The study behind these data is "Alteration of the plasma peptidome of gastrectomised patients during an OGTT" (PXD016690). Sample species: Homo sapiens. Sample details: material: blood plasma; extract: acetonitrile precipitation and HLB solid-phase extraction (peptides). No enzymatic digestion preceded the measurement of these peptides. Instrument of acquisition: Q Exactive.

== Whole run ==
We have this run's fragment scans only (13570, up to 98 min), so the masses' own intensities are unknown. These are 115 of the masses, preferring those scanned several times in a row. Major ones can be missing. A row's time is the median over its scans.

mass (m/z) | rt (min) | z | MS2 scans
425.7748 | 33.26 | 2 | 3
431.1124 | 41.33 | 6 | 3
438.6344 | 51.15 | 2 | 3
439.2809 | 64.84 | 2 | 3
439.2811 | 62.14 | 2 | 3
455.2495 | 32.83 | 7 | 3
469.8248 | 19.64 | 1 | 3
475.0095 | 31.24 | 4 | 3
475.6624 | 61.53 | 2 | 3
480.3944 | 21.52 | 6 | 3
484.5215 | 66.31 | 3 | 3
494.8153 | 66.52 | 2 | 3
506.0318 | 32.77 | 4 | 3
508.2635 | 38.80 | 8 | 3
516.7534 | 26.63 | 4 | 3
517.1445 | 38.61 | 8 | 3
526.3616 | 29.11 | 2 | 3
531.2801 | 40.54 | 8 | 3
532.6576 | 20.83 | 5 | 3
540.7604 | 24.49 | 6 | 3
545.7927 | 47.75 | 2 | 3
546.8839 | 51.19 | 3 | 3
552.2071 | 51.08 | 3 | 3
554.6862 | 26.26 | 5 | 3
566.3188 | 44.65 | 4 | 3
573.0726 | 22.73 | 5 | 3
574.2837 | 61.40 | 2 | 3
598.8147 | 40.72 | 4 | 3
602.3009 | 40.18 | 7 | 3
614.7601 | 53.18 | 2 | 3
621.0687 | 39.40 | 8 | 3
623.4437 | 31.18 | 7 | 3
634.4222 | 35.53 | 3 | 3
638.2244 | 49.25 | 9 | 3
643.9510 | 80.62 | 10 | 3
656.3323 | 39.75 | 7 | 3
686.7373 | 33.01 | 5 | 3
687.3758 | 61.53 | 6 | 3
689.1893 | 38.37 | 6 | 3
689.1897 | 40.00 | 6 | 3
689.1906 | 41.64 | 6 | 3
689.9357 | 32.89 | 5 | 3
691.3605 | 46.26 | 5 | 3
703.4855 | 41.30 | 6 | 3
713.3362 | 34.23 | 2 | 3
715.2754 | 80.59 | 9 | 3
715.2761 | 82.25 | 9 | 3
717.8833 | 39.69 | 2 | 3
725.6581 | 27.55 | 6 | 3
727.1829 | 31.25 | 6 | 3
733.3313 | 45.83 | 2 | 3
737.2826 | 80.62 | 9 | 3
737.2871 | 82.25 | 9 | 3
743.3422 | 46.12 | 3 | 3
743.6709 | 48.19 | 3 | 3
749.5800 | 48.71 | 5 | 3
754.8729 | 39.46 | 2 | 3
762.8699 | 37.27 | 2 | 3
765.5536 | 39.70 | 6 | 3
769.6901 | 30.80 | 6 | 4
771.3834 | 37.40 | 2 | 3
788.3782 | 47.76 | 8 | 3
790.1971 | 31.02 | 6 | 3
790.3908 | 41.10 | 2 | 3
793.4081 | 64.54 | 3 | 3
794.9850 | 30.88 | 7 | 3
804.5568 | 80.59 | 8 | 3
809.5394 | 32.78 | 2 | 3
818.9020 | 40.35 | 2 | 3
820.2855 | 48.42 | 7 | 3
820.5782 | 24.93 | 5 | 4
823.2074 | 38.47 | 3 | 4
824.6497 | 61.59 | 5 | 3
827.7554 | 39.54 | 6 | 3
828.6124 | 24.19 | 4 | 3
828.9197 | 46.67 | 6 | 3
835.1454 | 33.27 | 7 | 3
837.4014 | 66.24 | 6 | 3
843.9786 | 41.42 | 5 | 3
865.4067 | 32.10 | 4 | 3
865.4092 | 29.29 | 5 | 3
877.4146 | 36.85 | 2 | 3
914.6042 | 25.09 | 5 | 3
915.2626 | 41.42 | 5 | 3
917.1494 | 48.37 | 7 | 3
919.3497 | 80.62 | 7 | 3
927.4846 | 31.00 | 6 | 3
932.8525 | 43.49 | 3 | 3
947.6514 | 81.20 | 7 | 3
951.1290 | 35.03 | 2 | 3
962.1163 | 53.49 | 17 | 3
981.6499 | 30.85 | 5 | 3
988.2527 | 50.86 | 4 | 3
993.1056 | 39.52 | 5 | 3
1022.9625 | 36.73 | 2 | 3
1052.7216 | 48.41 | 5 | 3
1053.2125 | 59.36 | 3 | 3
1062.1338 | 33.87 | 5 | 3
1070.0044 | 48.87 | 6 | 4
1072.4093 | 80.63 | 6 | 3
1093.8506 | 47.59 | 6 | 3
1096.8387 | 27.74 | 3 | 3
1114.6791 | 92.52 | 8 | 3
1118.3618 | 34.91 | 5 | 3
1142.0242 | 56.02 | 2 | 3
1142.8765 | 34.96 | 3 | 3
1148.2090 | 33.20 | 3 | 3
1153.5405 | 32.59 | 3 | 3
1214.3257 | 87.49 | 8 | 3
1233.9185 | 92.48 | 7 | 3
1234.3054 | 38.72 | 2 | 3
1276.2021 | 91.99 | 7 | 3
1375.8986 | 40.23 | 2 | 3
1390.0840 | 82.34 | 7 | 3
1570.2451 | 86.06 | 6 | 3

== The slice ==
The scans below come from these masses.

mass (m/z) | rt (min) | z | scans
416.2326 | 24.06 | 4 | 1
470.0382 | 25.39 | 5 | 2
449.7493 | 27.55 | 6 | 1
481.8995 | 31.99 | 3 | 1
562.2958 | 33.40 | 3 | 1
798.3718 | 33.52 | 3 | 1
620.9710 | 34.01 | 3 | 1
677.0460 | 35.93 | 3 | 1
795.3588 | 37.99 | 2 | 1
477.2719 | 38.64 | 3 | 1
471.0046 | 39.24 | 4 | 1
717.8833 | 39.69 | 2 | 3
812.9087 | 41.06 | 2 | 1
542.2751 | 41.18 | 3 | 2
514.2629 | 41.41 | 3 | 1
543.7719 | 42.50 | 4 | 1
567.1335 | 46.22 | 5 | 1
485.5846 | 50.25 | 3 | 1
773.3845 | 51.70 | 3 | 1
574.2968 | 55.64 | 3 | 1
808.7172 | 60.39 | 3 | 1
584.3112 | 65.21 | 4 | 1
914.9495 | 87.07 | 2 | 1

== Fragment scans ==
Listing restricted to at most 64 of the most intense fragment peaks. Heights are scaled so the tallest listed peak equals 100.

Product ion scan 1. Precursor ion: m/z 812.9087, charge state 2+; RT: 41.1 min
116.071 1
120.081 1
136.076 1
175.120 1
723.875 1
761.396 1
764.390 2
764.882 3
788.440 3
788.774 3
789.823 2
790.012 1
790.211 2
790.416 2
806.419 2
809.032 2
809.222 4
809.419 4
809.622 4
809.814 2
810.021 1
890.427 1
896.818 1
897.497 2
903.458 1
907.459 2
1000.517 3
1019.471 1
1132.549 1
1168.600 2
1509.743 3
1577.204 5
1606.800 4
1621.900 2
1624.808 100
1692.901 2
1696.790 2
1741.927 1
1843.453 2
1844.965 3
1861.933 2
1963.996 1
Best hit: STSSLLEAC(+57.02)TFRRP
Est. probability: 0.60
Peak identities: 116.071 y_1, 907.459 y_7, 1509.743 b_13, 890.427 y_7-NH3, 1019.471 y_8-NH3, 1132.549 y_9-NH3, 1624.808 precursor, 120.081 imm(F)

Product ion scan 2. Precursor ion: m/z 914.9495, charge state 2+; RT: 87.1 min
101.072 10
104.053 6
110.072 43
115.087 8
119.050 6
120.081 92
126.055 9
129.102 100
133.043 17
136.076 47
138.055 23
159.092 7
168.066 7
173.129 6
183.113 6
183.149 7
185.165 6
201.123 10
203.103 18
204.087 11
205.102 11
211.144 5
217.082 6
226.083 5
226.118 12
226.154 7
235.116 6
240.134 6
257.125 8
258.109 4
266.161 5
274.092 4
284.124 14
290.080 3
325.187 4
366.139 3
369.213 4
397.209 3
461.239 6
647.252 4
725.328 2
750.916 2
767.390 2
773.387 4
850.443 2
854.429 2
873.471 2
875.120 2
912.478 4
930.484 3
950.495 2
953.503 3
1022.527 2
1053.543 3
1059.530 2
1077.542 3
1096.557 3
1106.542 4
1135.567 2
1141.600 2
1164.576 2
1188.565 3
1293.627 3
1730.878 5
Best hit: no confident match

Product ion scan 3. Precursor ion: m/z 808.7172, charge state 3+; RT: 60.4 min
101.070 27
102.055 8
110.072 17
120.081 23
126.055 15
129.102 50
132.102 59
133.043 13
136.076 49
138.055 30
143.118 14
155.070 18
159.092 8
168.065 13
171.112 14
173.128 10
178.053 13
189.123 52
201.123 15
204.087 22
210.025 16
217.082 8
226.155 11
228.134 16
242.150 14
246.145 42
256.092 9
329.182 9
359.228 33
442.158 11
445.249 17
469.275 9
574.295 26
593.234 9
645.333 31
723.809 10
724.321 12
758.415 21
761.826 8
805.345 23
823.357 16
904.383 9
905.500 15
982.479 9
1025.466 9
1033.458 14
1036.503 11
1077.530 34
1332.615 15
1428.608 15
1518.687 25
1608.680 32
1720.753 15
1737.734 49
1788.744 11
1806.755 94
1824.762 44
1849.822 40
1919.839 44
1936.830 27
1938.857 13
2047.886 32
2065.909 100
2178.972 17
Best hit: ESPKEHDPFTYDYQSLQIGGL
Est. probability: 0.99
Peak identities: 132.102 y_1, 189.123 y_2, 246.145 y_3, 359.228 y_4, 217.082 b_2, 823.357 b_7, 723.809 b_12²⁺, 805.345 b_13²⁺, 1737.734 b_14, 1824.762 b_15, 2065.909 b_17, 1033.458 b_17²⁺, 2178.972 b_18, 171.112 y_2-H2O, 228.134 y_3-H2O, 1428.608 b_12-H2O, 1806.755 b_15-H2O, 904.383 b_15-NH3²⁺, 1919.839 b_16-H2O, 2047.886 b_17-H2O, 102.055 a_1, 173.128 int(SL-CO), 201.123 int(SL), 226.155 int(PK), 242.150 int(LQ), 329.182 int(QSL), 442.158 int(YDY), 101.070 imm(Q), 110.072 imm(H), 120.081 imm(F), 136.076 imm(Y)

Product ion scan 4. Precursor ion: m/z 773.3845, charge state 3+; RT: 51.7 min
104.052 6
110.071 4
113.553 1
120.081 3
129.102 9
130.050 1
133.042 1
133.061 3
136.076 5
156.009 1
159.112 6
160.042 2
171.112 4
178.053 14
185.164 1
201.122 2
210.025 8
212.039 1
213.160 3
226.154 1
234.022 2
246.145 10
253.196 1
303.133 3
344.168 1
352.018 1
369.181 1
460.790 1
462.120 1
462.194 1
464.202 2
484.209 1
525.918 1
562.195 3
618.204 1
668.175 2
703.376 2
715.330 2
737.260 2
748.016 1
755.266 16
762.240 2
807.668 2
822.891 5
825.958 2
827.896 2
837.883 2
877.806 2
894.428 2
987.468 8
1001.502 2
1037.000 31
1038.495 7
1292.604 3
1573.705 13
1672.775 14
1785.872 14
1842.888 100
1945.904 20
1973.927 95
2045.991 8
Best hit: YTGERC(+57.02)QAVQVHGSVLGMVIGG
Est. probability: 0.90
Peak identities: 133.061 y_2, 246.145 y_3, 1292.604 b_11, 715.330 b_12²⁺, 1573.705 b_14, 1672.775 b_15, 1785.872 b_16, 1842.888 b_17, 1973.927 b_18, 987.468 b_18²⁺, 1037.000 b_19²⁺, 703.376 y_15-H2O²⁺, 827.896 b_15-H2O²⁺, 171.112 int(AV), 185.164 int(VL-CO), 213.160 int(VL), 104.052 imm(M), 110.071 imm(H), 133.042 imm(C(cam)), 136.076 imm(Y)

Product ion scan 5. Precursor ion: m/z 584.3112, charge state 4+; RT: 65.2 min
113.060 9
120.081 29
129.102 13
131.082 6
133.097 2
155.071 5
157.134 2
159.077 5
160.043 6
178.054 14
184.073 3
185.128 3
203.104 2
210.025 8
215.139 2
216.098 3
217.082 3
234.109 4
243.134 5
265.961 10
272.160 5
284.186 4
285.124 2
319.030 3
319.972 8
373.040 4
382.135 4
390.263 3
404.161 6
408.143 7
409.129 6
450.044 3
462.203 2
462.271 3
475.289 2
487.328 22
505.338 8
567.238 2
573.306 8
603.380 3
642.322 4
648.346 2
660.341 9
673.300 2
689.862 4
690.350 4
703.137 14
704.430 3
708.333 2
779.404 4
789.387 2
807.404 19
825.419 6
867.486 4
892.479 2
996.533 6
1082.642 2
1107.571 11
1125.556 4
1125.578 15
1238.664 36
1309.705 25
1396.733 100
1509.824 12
Best hit: ESFKVSFLSALEEYTKKLNT
Est. probability: 0.99
Peak identities: 234.109 y_2, 475.289 y_4, 603.380 y_5, 704.430 y_6, 867.486 y_7, 996.533 y_8, 1125.578 y_9, 1238.664 y_10, 1309.705 y_11, 1396.733 y_12, 1509.824 y_13, 217.082 b_2, 825.419 b_7, 216.098 y_2-H2O, 1107.571 y_9-H2O, 689.862 y_12-H2O²⁺, 690.350 y_12-NH3²⁺, 573.306 b_5-H2O, 660.341 b_6-H2O, 807.404 b_7-H2O, 131.082 int(SA-CO), 157.134 int(AL-CO), 159.077 int(SA), 185.128 int(AL), 215.139 int(LE-CO), 243.134 int(LE), 272.160 int(LSA), 462.271 int(SFKV), 120.081 imm(F)

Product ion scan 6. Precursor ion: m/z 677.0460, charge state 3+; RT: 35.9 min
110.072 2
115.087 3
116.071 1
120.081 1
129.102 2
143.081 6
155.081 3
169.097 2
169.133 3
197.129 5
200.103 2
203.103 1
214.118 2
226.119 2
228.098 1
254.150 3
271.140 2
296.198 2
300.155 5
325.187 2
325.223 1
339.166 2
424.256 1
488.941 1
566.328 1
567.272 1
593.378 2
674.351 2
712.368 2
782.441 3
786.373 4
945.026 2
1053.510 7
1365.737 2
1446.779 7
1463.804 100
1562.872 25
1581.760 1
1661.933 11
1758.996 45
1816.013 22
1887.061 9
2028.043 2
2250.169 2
Best hit: AAAGPVVPPC(+57.02)PGRIRHFKV
Est. probability: 0.90
Peak identities: 197.129 y_3²⁺, 1463.804 y_12, 1562.872 y_13, 1661.933 y_14, 1758.996 y_15, 1816.013 y_16, 1887.061 y_17, 143.081 b_2, 214.118 b_3, 271.140 b_4, 566.328 b_7, 1446.779 y_12-NH3, 115.087 a_2, 155.081 int(GP), 200.103 int(AAG), 226.119 int(AGP), 254.150 int(GPV), 296.198 int(PVV), 325.187 int(AGPV), 110.072 imm(H), 120.081 imm(F)

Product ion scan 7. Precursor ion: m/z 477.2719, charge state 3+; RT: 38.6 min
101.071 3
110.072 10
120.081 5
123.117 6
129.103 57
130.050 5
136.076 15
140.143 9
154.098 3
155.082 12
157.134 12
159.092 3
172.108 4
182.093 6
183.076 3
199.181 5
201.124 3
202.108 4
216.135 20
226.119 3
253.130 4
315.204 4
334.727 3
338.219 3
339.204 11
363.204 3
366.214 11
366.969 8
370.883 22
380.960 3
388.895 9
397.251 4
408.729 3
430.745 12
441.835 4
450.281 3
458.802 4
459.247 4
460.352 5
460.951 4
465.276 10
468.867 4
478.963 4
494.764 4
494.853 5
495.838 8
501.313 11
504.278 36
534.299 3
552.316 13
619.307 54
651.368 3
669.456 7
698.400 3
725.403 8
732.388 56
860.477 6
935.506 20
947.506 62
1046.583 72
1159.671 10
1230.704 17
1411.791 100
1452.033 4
Best hit: QAAIVSKIDSRLE
Est. probability: 0.99
Peak identities: 504.278 y_4, 619.307 y_5, 732.388 y_6, 860.477 y_7, 430.745 y_7²⁺, 947.506 y_8, 1046.583 y_9, 1159.671 y_10, 1230.704 y_11, 651.368 y_12²⁺, 130.050 y_1-H2O, 182.093 b_2-H2O, 183.076 b_2-NH3, 253.130 b_3-H2O, 366.214 b_4-H2O, 465.276 b_5-H2O, 552.316 b_6-H2O, 397.251 b_8-H2O²⁺, 101.071 a_1, 172.108 a_2, 216.135 int(SK), 315.204 int(VSK)

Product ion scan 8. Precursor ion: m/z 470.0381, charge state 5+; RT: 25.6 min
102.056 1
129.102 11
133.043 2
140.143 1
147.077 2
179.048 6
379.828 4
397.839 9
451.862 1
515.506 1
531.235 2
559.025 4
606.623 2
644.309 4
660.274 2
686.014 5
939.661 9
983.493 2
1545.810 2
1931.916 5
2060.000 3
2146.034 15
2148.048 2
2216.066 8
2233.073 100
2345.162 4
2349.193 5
Best hit: ISSKLKEC(+57.02)C(+57.02)EKPLLEKSHC(+57.02)
Est. probability: 0.90
Peak identities: 179.048 y_1, 531.235 y_4, 660.274 y_5, 983.493 y_8, 606.623 y_14³⁺, 644.309 y_15³⁺, 2146.034 y_17, 2233.073 y_18, 2216.066 y_18-NH3, 102.056 imm(E), 133.043 imm(C(cam))

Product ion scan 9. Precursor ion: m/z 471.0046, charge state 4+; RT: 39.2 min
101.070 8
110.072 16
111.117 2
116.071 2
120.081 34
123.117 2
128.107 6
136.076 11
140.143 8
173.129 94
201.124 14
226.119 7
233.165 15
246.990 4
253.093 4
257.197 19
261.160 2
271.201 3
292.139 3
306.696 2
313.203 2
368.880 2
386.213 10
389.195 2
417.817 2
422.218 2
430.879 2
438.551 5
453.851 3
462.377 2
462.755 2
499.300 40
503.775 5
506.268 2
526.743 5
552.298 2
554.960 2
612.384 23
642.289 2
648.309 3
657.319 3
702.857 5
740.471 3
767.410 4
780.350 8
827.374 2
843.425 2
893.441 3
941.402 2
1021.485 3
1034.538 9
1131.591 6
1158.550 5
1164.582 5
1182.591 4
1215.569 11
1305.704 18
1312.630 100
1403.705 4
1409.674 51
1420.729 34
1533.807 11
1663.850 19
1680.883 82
Best hit: TVFLDHENANKILNRP
Est. probability: 0.99
Peak identities: 116.071 y_1, 386.213 y_3, 499.300 y_4, 612.384 y_5, 306.696 y_5²⁺, 740.471 y_6, 1305.704 y_11, 1420.729 y_12, 1533.807 y_13, 767.410 y_13²⁺, 1680.883 y_14, 201.124 b_2, 1403.705 y_12-NH3, 1663.850 y_14-NH3, 173.129 a_2, 233.165 int(FL-CO), 253.093 int(DH), 261.160 int(FL), 110.072 imm(H), 120.081 imm(F)

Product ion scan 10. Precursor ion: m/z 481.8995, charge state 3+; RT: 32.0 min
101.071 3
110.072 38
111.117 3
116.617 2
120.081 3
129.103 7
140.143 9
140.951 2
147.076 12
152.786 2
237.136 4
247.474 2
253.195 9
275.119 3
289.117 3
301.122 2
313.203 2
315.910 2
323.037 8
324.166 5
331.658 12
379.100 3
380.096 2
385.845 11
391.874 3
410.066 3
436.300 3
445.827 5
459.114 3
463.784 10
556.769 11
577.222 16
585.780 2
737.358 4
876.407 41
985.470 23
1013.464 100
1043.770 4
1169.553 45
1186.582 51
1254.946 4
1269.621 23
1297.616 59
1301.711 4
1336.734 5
Best hit: MREC(+57.02)ISVHVGQAG
Est. probability: 0.99
Peak identities: 147.076 y_2, 577.222 b_4, 289.117 b_4²⁺, 876.407 b_7, 1013.464 b_8, 556.769 b_9²⁺, 1169.553 b_10, 1297.616 b_11, 737.358 y_8-NH3, 985.470 a_8, 1269.621 a_11, 237.136 int(VH), 324.166 int(SVH), 101.071 imm(Q), 110.072 imm(H)

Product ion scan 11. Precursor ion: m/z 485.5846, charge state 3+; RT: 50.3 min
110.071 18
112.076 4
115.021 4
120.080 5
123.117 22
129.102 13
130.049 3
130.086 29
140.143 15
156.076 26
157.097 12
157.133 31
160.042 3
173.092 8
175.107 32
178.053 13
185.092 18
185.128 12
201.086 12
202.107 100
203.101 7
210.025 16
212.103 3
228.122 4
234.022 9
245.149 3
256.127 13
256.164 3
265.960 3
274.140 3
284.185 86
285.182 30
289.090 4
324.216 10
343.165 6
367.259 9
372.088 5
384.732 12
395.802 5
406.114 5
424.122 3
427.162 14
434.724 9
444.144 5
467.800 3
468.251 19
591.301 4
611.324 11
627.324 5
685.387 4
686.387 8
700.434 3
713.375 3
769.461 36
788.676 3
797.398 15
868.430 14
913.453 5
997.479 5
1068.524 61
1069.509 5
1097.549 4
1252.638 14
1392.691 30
Best hit: TTAIAEAWARLDH
Est. probability: 0.99
Peak identities: 156.076 y_1, 611.324 y_5, 797.398 y_6, 868.430 y_7, 434.724 y_7²⁺, 997.479 y_8, 1068.524 y_9, 591.301 y_10²⁺, 1252.638 y_11, 203.101 b_2, 274.140 b_3, 185.092 b_2-H2O, 256.127 b_3-H2O, 175.107 a_2, 256.164 int(AIA), 110.071 imm(H)

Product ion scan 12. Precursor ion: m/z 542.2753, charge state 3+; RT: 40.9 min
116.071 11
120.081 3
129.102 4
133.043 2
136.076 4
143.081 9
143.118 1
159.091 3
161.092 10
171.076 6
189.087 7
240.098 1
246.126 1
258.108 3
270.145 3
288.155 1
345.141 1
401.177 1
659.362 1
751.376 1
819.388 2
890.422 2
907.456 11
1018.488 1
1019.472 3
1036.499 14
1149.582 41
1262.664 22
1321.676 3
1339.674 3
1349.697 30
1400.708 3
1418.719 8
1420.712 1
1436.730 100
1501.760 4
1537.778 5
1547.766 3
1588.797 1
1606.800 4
Best hit: STSSLLEAC(+57.02)TFRRP
Est. probability: 0.99
Peak identities: 116.071 y_1, 907.456 y_7, 1036.499 y_8, 1149.582 y_9, 1262.664 y_10, 1349.697 y_11, 1436.730 y_12, 1537.778 y_13, 189.087 b_2, 659.362 y_5-NH3, 819.388 y_6-NH3, 890.422 y_7-NH3, 1018.488 y_8-H2O, 1019.472 y_8-NH3, 1418.719 y_12-H2O, 171.076 b_2-H2O, 258.108 b_3-H2O, 345.141 b_4-H2O, 161.092 a_2, 270.145 int(SSL-H2O), 288.155 int(SSL), 120.081 imm(F), 133.043 imm(C(cam))

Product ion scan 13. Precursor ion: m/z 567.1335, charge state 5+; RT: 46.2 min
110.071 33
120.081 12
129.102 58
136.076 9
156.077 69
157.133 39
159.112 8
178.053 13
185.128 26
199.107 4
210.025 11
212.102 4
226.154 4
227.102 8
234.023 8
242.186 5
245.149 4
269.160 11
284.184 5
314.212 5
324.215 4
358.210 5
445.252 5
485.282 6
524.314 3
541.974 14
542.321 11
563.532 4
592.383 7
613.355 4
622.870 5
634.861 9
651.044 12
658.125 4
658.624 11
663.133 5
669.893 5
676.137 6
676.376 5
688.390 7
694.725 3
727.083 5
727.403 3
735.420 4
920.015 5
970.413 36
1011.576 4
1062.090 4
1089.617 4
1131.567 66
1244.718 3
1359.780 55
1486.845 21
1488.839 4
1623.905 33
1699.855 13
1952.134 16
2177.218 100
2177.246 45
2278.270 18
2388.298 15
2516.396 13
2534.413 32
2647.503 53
Best hit: IAIKQTPELTLHEIVC(+57.02)PKKLHILH
Est. probability: 0.98
Peak identities: 156.077 y_1, 269.160 y_2, 1244.718 y_10, 622.870 y_10²⁺, 1486.845 y_12, 1623.905 y_13, 541.974 y_13³⁺, 613.355 y_15³⁺, 651.044 y_16³⁺, 2177.218 y_18, 2278.270 y_19, 2534.413 y_21, 2647.503 y_22, 1359.780 y_23²⁺, 185.128 b_2, 735.420 y_12-NH3²⁺, 2388.298 y_20-H2O, 2516.396 y_21-H2O, 157.133 a_2, 563.532 precursor-H2O⁵⁺, 199.107 int(TP), 226.154 int(PK), 227.102 int(PE), 242.186 int(IK), 358.210 int(KQT), 110.071 imm(H)

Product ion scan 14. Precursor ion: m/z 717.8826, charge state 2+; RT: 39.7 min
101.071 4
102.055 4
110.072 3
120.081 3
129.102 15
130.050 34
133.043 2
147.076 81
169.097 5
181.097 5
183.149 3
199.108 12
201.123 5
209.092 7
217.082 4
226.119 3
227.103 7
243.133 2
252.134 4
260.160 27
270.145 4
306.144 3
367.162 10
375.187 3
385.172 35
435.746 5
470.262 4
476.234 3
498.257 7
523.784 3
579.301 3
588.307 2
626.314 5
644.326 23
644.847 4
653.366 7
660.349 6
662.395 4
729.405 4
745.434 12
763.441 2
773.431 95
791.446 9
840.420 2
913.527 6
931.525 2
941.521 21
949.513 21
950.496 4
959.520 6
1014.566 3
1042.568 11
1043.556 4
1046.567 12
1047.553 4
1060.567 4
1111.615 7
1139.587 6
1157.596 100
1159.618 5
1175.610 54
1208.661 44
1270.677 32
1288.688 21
Best hit: EPPPRTLPATDLQ
Est. probability: 0.99
Peak identities: 147.076 y_1, 260.160 y_2, 375.187 y_3, 476.234 y_4, 644.326 y_6, 1014.566 y_9, 1111.615 y_10, 1208.661 y_11, 653.366 y_12²⁺, 227.103 b_2, 791.446 b_7, 959.520 b_9, 1060.567 b_10, 1175.610 b_11, 588.307 b_11²⁺, 1288.688 b_12, 644.847 b_12²⁺, 130.050 y_1-NH3, 243.133 y_2-NH3, 626.314 y_6-H2O, 209.092 b_2-H2O, 306.144 b_3-H2O, 660.349 b_6-H2O, 773.431 b_7-H2O, 435.746 b_8-H2O²⁺, 941.521 b_9-H2O, 1042.568 b_10-H2O, 1043.556 b_10-NH3, 1157.596 b_11-H2O, 579.301 b_11-H2O²⁺, 1270.677 b_12-H2O, 102.055 a_1, 199.108 a_2, 763.441 a_7, 169.097 int(PA), 217.082 int(TD), 252.134 int(PAT-H2O), 270.145 int(PAT), 385.172 int(PATD), 498.257 int(PATDL), 662.395 int(PPPRTL), 101.071 imm(Q)

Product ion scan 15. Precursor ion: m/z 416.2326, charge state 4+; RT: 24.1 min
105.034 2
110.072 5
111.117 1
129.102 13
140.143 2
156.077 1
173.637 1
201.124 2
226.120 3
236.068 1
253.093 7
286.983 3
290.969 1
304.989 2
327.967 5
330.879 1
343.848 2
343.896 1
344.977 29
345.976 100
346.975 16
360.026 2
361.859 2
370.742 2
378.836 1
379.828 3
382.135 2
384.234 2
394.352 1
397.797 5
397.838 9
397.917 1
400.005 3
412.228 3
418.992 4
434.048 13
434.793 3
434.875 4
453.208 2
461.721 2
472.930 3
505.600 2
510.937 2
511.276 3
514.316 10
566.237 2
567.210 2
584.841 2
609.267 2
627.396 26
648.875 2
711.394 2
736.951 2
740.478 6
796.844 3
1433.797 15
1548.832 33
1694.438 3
Best hit: LDHENANKILNRPK
Est. probability: 0.99
Peak identities: 514.316 y_4, 627.396 y_5, 740.478 y_6, 370.742 y_6²⁺, 434.793 y_7²⁺, 648.875 y_11²⁺, 1433.797 y_12, 1548.832 y_13, 609.267 b_5, 461.721 b_8²⁺, 129.102 y_1-H2O, 453.208 b_8-NH3²⁺, 201.124 a_2, 382.135 int(DHE), 384.234 int(LNR), 110.072 imm(H)

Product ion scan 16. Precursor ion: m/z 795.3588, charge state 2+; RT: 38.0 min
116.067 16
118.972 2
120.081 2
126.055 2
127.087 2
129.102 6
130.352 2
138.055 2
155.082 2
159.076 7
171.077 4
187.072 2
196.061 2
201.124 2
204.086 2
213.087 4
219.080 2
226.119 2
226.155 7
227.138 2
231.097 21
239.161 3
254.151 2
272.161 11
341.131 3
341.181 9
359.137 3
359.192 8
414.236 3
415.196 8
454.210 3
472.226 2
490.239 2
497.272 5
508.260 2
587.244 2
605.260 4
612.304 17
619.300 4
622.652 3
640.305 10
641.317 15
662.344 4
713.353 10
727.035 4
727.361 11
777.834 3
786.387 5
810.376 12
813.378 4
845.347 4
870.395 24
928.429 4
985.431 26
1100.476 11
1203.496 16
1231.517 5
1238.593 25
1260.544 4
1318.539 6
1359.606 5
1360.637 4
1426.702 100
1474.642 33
Best hit: TGLSMDGGGSPKGDVDP
Est. probability: 0.99
Peak identities: 231.097 y_2, 727.361 y_7, 928.429 y_10, 1100.476 y_12, 1231.517 y_13, 1318.539 y_14, 159.076 b_2, 272.161 b_3, 359.192 b_4, 490.239 b_5, 605.260 b_6, 1260.544 b_14, 1359.606 b_15, 1474.642 b_16, 213.087 y_2-H2O, 612.304 y_6-H2O, 254.151 b_3-H2O, 341.181 b_4-H2O, 472.226 b_5-H2O, 587.244 b_6-H2O, 845.347 b_10-H2O, 497.272 int(PKGDV)

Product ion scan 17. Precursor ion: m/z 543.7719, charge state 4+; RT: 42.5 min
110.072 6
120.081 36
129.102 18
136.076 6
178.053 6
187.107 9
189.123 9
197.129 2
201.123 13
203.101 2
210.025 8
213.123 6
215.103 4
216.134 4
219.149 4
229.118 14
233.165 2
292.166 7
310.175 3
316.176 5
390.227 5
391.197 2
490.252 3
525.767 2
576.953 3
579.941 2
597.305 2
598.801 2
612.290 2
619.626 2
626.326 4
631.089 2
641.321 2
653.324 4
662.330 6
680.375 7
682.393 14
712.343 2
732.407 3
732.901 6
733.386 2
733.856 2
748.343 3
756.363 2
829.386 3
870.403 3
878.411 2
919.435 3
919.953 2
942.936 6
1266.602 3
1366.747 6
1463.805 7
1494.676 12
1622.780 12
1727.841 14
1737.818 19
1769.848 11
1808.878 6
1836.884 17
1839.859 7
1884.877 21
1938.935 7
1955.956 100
Best hit: VESKDVC(+57.02)KNYAEAKDVFLG
Est. probability: 0.99
Peak identities: 189.123 y_2, 576.953 y_15³⁺, 229.118 b_2, 612.290 b_10²⁺, 712.343 b_12²⁺, 1494.676 b_13, 1622.780 b_14, 1737.818 b_15, 579.941 b_15³⁺, 1836.884 b_16, 732.407 y_7-NH3, 919.953 y_16-H2O²⁺, 641.321 b_6-NH3, 201.123 a_2, 1808.878 a_16, 120.081 imm(F), 136.076 imm(Y)

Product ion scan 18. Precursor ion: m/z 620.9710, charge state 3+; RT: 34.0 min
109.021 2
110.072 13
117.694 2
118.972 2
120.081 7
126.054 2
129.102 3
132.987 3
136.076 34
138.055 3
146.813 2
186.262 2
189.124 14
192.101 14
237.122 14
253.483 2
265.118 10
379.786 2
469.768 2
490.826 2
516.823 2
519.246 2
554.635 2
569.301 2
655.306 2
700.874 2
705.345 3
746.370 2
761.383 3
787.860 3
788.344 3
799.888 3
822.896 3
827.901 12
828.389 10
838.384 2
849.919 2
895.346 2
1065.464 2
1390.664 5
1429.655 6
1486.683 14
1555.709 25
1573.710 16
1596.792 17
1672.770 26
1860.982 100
Best hit: YTGERC(+57.02)QAVQVHGSVLG
Est. probability: 0.90
Peak identities: 189.124 y_2, 569.301 y_6, 1596.792 y_15, 265.118 b_2, 1065.464 b_9, 1429.655 b_12, 1486.683 b_13, 1573.710 b_14, 1672.770 b_15, 761.383 y_14-H2O²⁺, 1555.709 b_14-H2O, 827.901 b_15-H2O²⁺, 828.389 b_15-NH3²⁺, 237.122 a_2, 110.072 imm(H), 136.076 imm(Y)

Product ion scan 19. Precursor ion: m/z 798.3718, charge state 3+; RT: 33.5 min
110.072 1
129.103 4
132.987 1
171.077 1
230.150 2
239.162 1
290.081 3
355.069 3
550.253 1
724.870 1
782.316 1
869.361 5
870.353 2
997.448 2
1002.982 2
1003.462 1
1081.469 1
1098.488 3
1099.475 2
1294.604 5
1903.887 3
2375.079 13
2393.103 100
Best hit: C(+57.02)EVTHQGLSSPVTKSFNRGEC(+57.02)
Est. probability: 0.90
Peak identities: 782.316 y_6, 869.361 y_7, 997.448 y_8, 1098.488 y_9, 1294.604 y_11, 1903.887 y_17, 1002.982 y_18²⁺, 290.081 b_2, 1099.475 b_10, 550.253 b_10²⁺, 1081.469 b_10-H2O, 110.072 imm(H)

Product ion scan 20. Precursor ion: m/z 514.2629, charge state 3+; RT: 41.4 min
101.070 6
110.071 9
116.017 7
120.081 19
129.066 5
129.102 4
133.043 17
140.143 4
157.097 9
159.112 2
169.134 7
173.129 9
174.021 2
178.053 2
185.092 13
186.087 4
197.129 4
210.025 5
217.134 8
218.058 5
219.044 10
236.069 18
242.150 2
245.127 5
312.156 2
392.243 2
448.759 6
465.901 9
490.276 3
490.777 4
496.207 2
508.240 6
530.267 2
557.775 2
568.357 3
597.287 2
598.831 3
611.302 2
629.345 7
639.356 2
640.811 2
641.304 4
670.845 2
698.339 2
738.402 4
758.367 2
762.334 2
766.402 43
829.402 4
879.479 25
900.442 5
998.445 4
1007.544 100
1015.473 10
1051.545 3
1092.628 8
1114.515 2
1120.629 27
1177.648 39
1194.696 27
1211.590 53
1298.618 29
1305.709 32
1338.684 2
Best hit: MREIVHIQIGQC(+57.02)G
Est. probability: 0.99
Peak identities: 236.069 y_2, 629.345 b_5, 766.402 b_6, 879.479 b_7, 1007.544 b_8, 1120.629 b_9, 1177.648 b_10, 1305.709 b_11, 218.058 y_2-H2O, 738.402 a_6, 1092.628 a_9, 186.087 int(GQ), 242.150 int(IQ), 101.070 imm(Q), 110.071 imm(H), 133.043 imm(C(cam))

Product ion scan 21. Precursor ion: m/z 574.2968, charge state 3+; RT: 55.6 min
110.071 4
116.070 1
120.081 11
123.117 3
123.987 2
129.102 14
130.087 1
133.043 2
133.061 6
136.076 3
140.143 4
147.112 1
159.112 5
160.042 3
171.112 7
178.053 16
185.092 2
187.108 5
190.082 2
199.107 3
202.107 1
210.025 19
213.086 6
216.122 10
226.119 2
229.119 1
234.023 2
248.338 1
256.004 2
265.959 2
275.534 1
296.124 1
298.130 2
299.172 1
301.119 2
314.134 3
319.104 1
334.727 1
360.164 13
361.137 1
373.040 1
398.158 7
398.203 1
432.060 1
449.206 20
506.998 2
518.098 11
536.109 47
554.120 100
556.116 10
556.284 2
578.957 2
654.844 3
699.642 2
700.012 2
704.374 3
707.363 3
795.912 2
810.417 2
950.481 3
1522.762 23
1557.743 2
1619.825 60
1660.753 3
Best hit: TPDVSSALDKLKEFGN
Est. probability: 0.99
Peak identities: 133.061 y_1, 190.082 y_2, 654.844 y_12²⁺, 704.374 y_13²⁺, 1522.762 y_14, 1619.825 y_15, 810.417 y_15²⁺, 199.107 b_2, 314.134 b_3, 296.124 b_3-H2O, 171.112 a_2, 120.081 imm(F)

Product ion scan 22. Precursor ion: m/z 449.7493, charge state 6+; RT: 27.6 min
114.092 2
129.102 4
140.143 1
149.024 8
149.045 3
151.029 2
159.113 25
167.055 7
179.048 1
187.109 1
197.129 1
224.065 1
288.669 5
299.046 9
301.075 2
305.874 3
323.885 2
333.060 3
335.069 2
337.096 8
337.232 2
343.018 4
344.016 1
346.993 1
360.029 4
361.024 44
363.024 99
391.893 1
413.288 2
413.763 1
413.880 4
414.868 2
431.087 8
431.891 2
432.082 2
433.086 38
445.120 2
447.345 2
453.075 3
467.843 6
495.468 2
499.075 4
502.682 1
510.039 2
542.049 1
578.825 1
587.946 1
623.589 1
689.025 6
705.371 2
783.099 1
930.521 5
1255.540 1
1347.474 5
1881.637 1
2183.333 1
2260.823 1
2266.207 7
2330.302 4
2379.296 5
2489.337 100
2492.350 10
Best hit: SVQLTEKRMDKVGKYPKELRKC(+57.02)
Est. probability: 0.90
Peak identities: 179.048 y_1, 288.669 y_4²⁺, 705.371 y_5, 930.521 y_7, 2266.207 y_18, 2379.296 y_19, 187.109 b_2, 2489.337 y_20-H2O, 159.113 a_2, 413.288 int(KVGK)

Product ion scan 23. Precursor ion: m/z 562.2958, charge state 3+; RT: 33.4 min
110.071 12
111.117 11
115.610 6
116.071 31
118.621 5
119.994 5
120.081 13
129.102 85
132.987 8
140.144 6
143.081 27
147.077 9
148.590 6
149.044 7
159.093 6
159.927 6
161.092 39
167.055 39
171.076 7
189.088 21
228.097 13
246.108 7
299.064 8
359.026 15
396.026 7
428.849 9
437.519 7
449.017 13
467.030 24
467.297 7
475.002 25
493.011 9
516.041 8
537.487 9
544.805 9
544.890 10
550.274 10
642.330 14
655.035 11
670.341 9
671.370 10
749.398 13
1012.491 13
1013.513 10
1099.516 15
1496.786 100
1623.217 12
Best hit: STGVIKSPSWQRPNQ
Est. probability: 0.90
Peak identities: 147.077 y_1, 642.330 y_5, 1012.491 y_8, 1099.516 y_9, 550.274 y_9²⁺, 1496.786 y_13, 189.088 b_2, 246.108 b_3, 171.076 b_2-H2O, 228.097 b_3-H2O, 161.092 a_2, 159.093 imm(W)

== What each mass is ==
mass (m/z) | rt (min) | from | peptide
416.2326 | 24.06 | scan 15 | LDHENANKILNRPK
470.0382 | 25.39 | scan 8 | ISSKLKEC(+57.02)C(+57.02)EKPLLEKSHC(+57.02)
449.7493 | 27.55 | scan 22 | SVQLTEKRMDKVGKYPKELRKC(+57.02)
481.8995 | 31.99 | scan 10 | MREC(+57.02)ISVHVGQAG
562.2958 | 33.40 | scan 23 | STGVIKSPSWQRPNQ
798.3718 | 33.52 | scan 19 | C(+57.02)EVTHQGLSSPVTKSFNRGEC(+57.02)
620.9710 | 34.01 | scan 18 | YTGERC(+57.02)QAVQVHGSVLG
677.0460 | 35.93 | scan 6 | AAAGPVVPPC(+57.02)PGRIRHFKV
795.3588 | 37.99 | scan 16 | TGLSMDGGGSPKGDVDP
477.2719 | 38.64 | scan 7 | QAAIVSKIDSRLE
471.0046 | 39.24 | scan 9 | TVFLDHENANKILNRP
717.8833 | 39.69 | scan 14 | EPPPRTLPATDLQ
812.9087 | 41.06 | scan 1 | STSSLLEAC(+57.02)TFRRP (uncertain)
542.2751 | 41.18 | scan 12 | STSSLLEAC(+57.02)TFRRP
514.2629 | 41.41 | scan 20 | MREIVHIQIGQC(+57.02)G
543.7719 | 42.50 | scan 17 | VESKDVC(+57.02)KNYAEAKDVFLG
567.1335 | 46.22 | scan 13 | IAIKQTPELTLHEIVC(+57.02)PKKLHILH
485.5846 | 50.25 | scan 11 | TTAIAEAWARLDH
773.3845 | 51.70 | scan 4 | YTGERC(+57.02)QAVQVHGSVLGMVIGG
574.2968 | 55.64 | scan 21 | TPDVSSALDKLKEFGN
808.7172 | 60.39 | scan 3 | ESPKEHDPFTYDYQSLQIGGL
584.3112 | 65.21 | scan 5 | ESFKVSFLSALEEYTKKLNT
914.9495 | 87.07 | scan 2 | unlabelled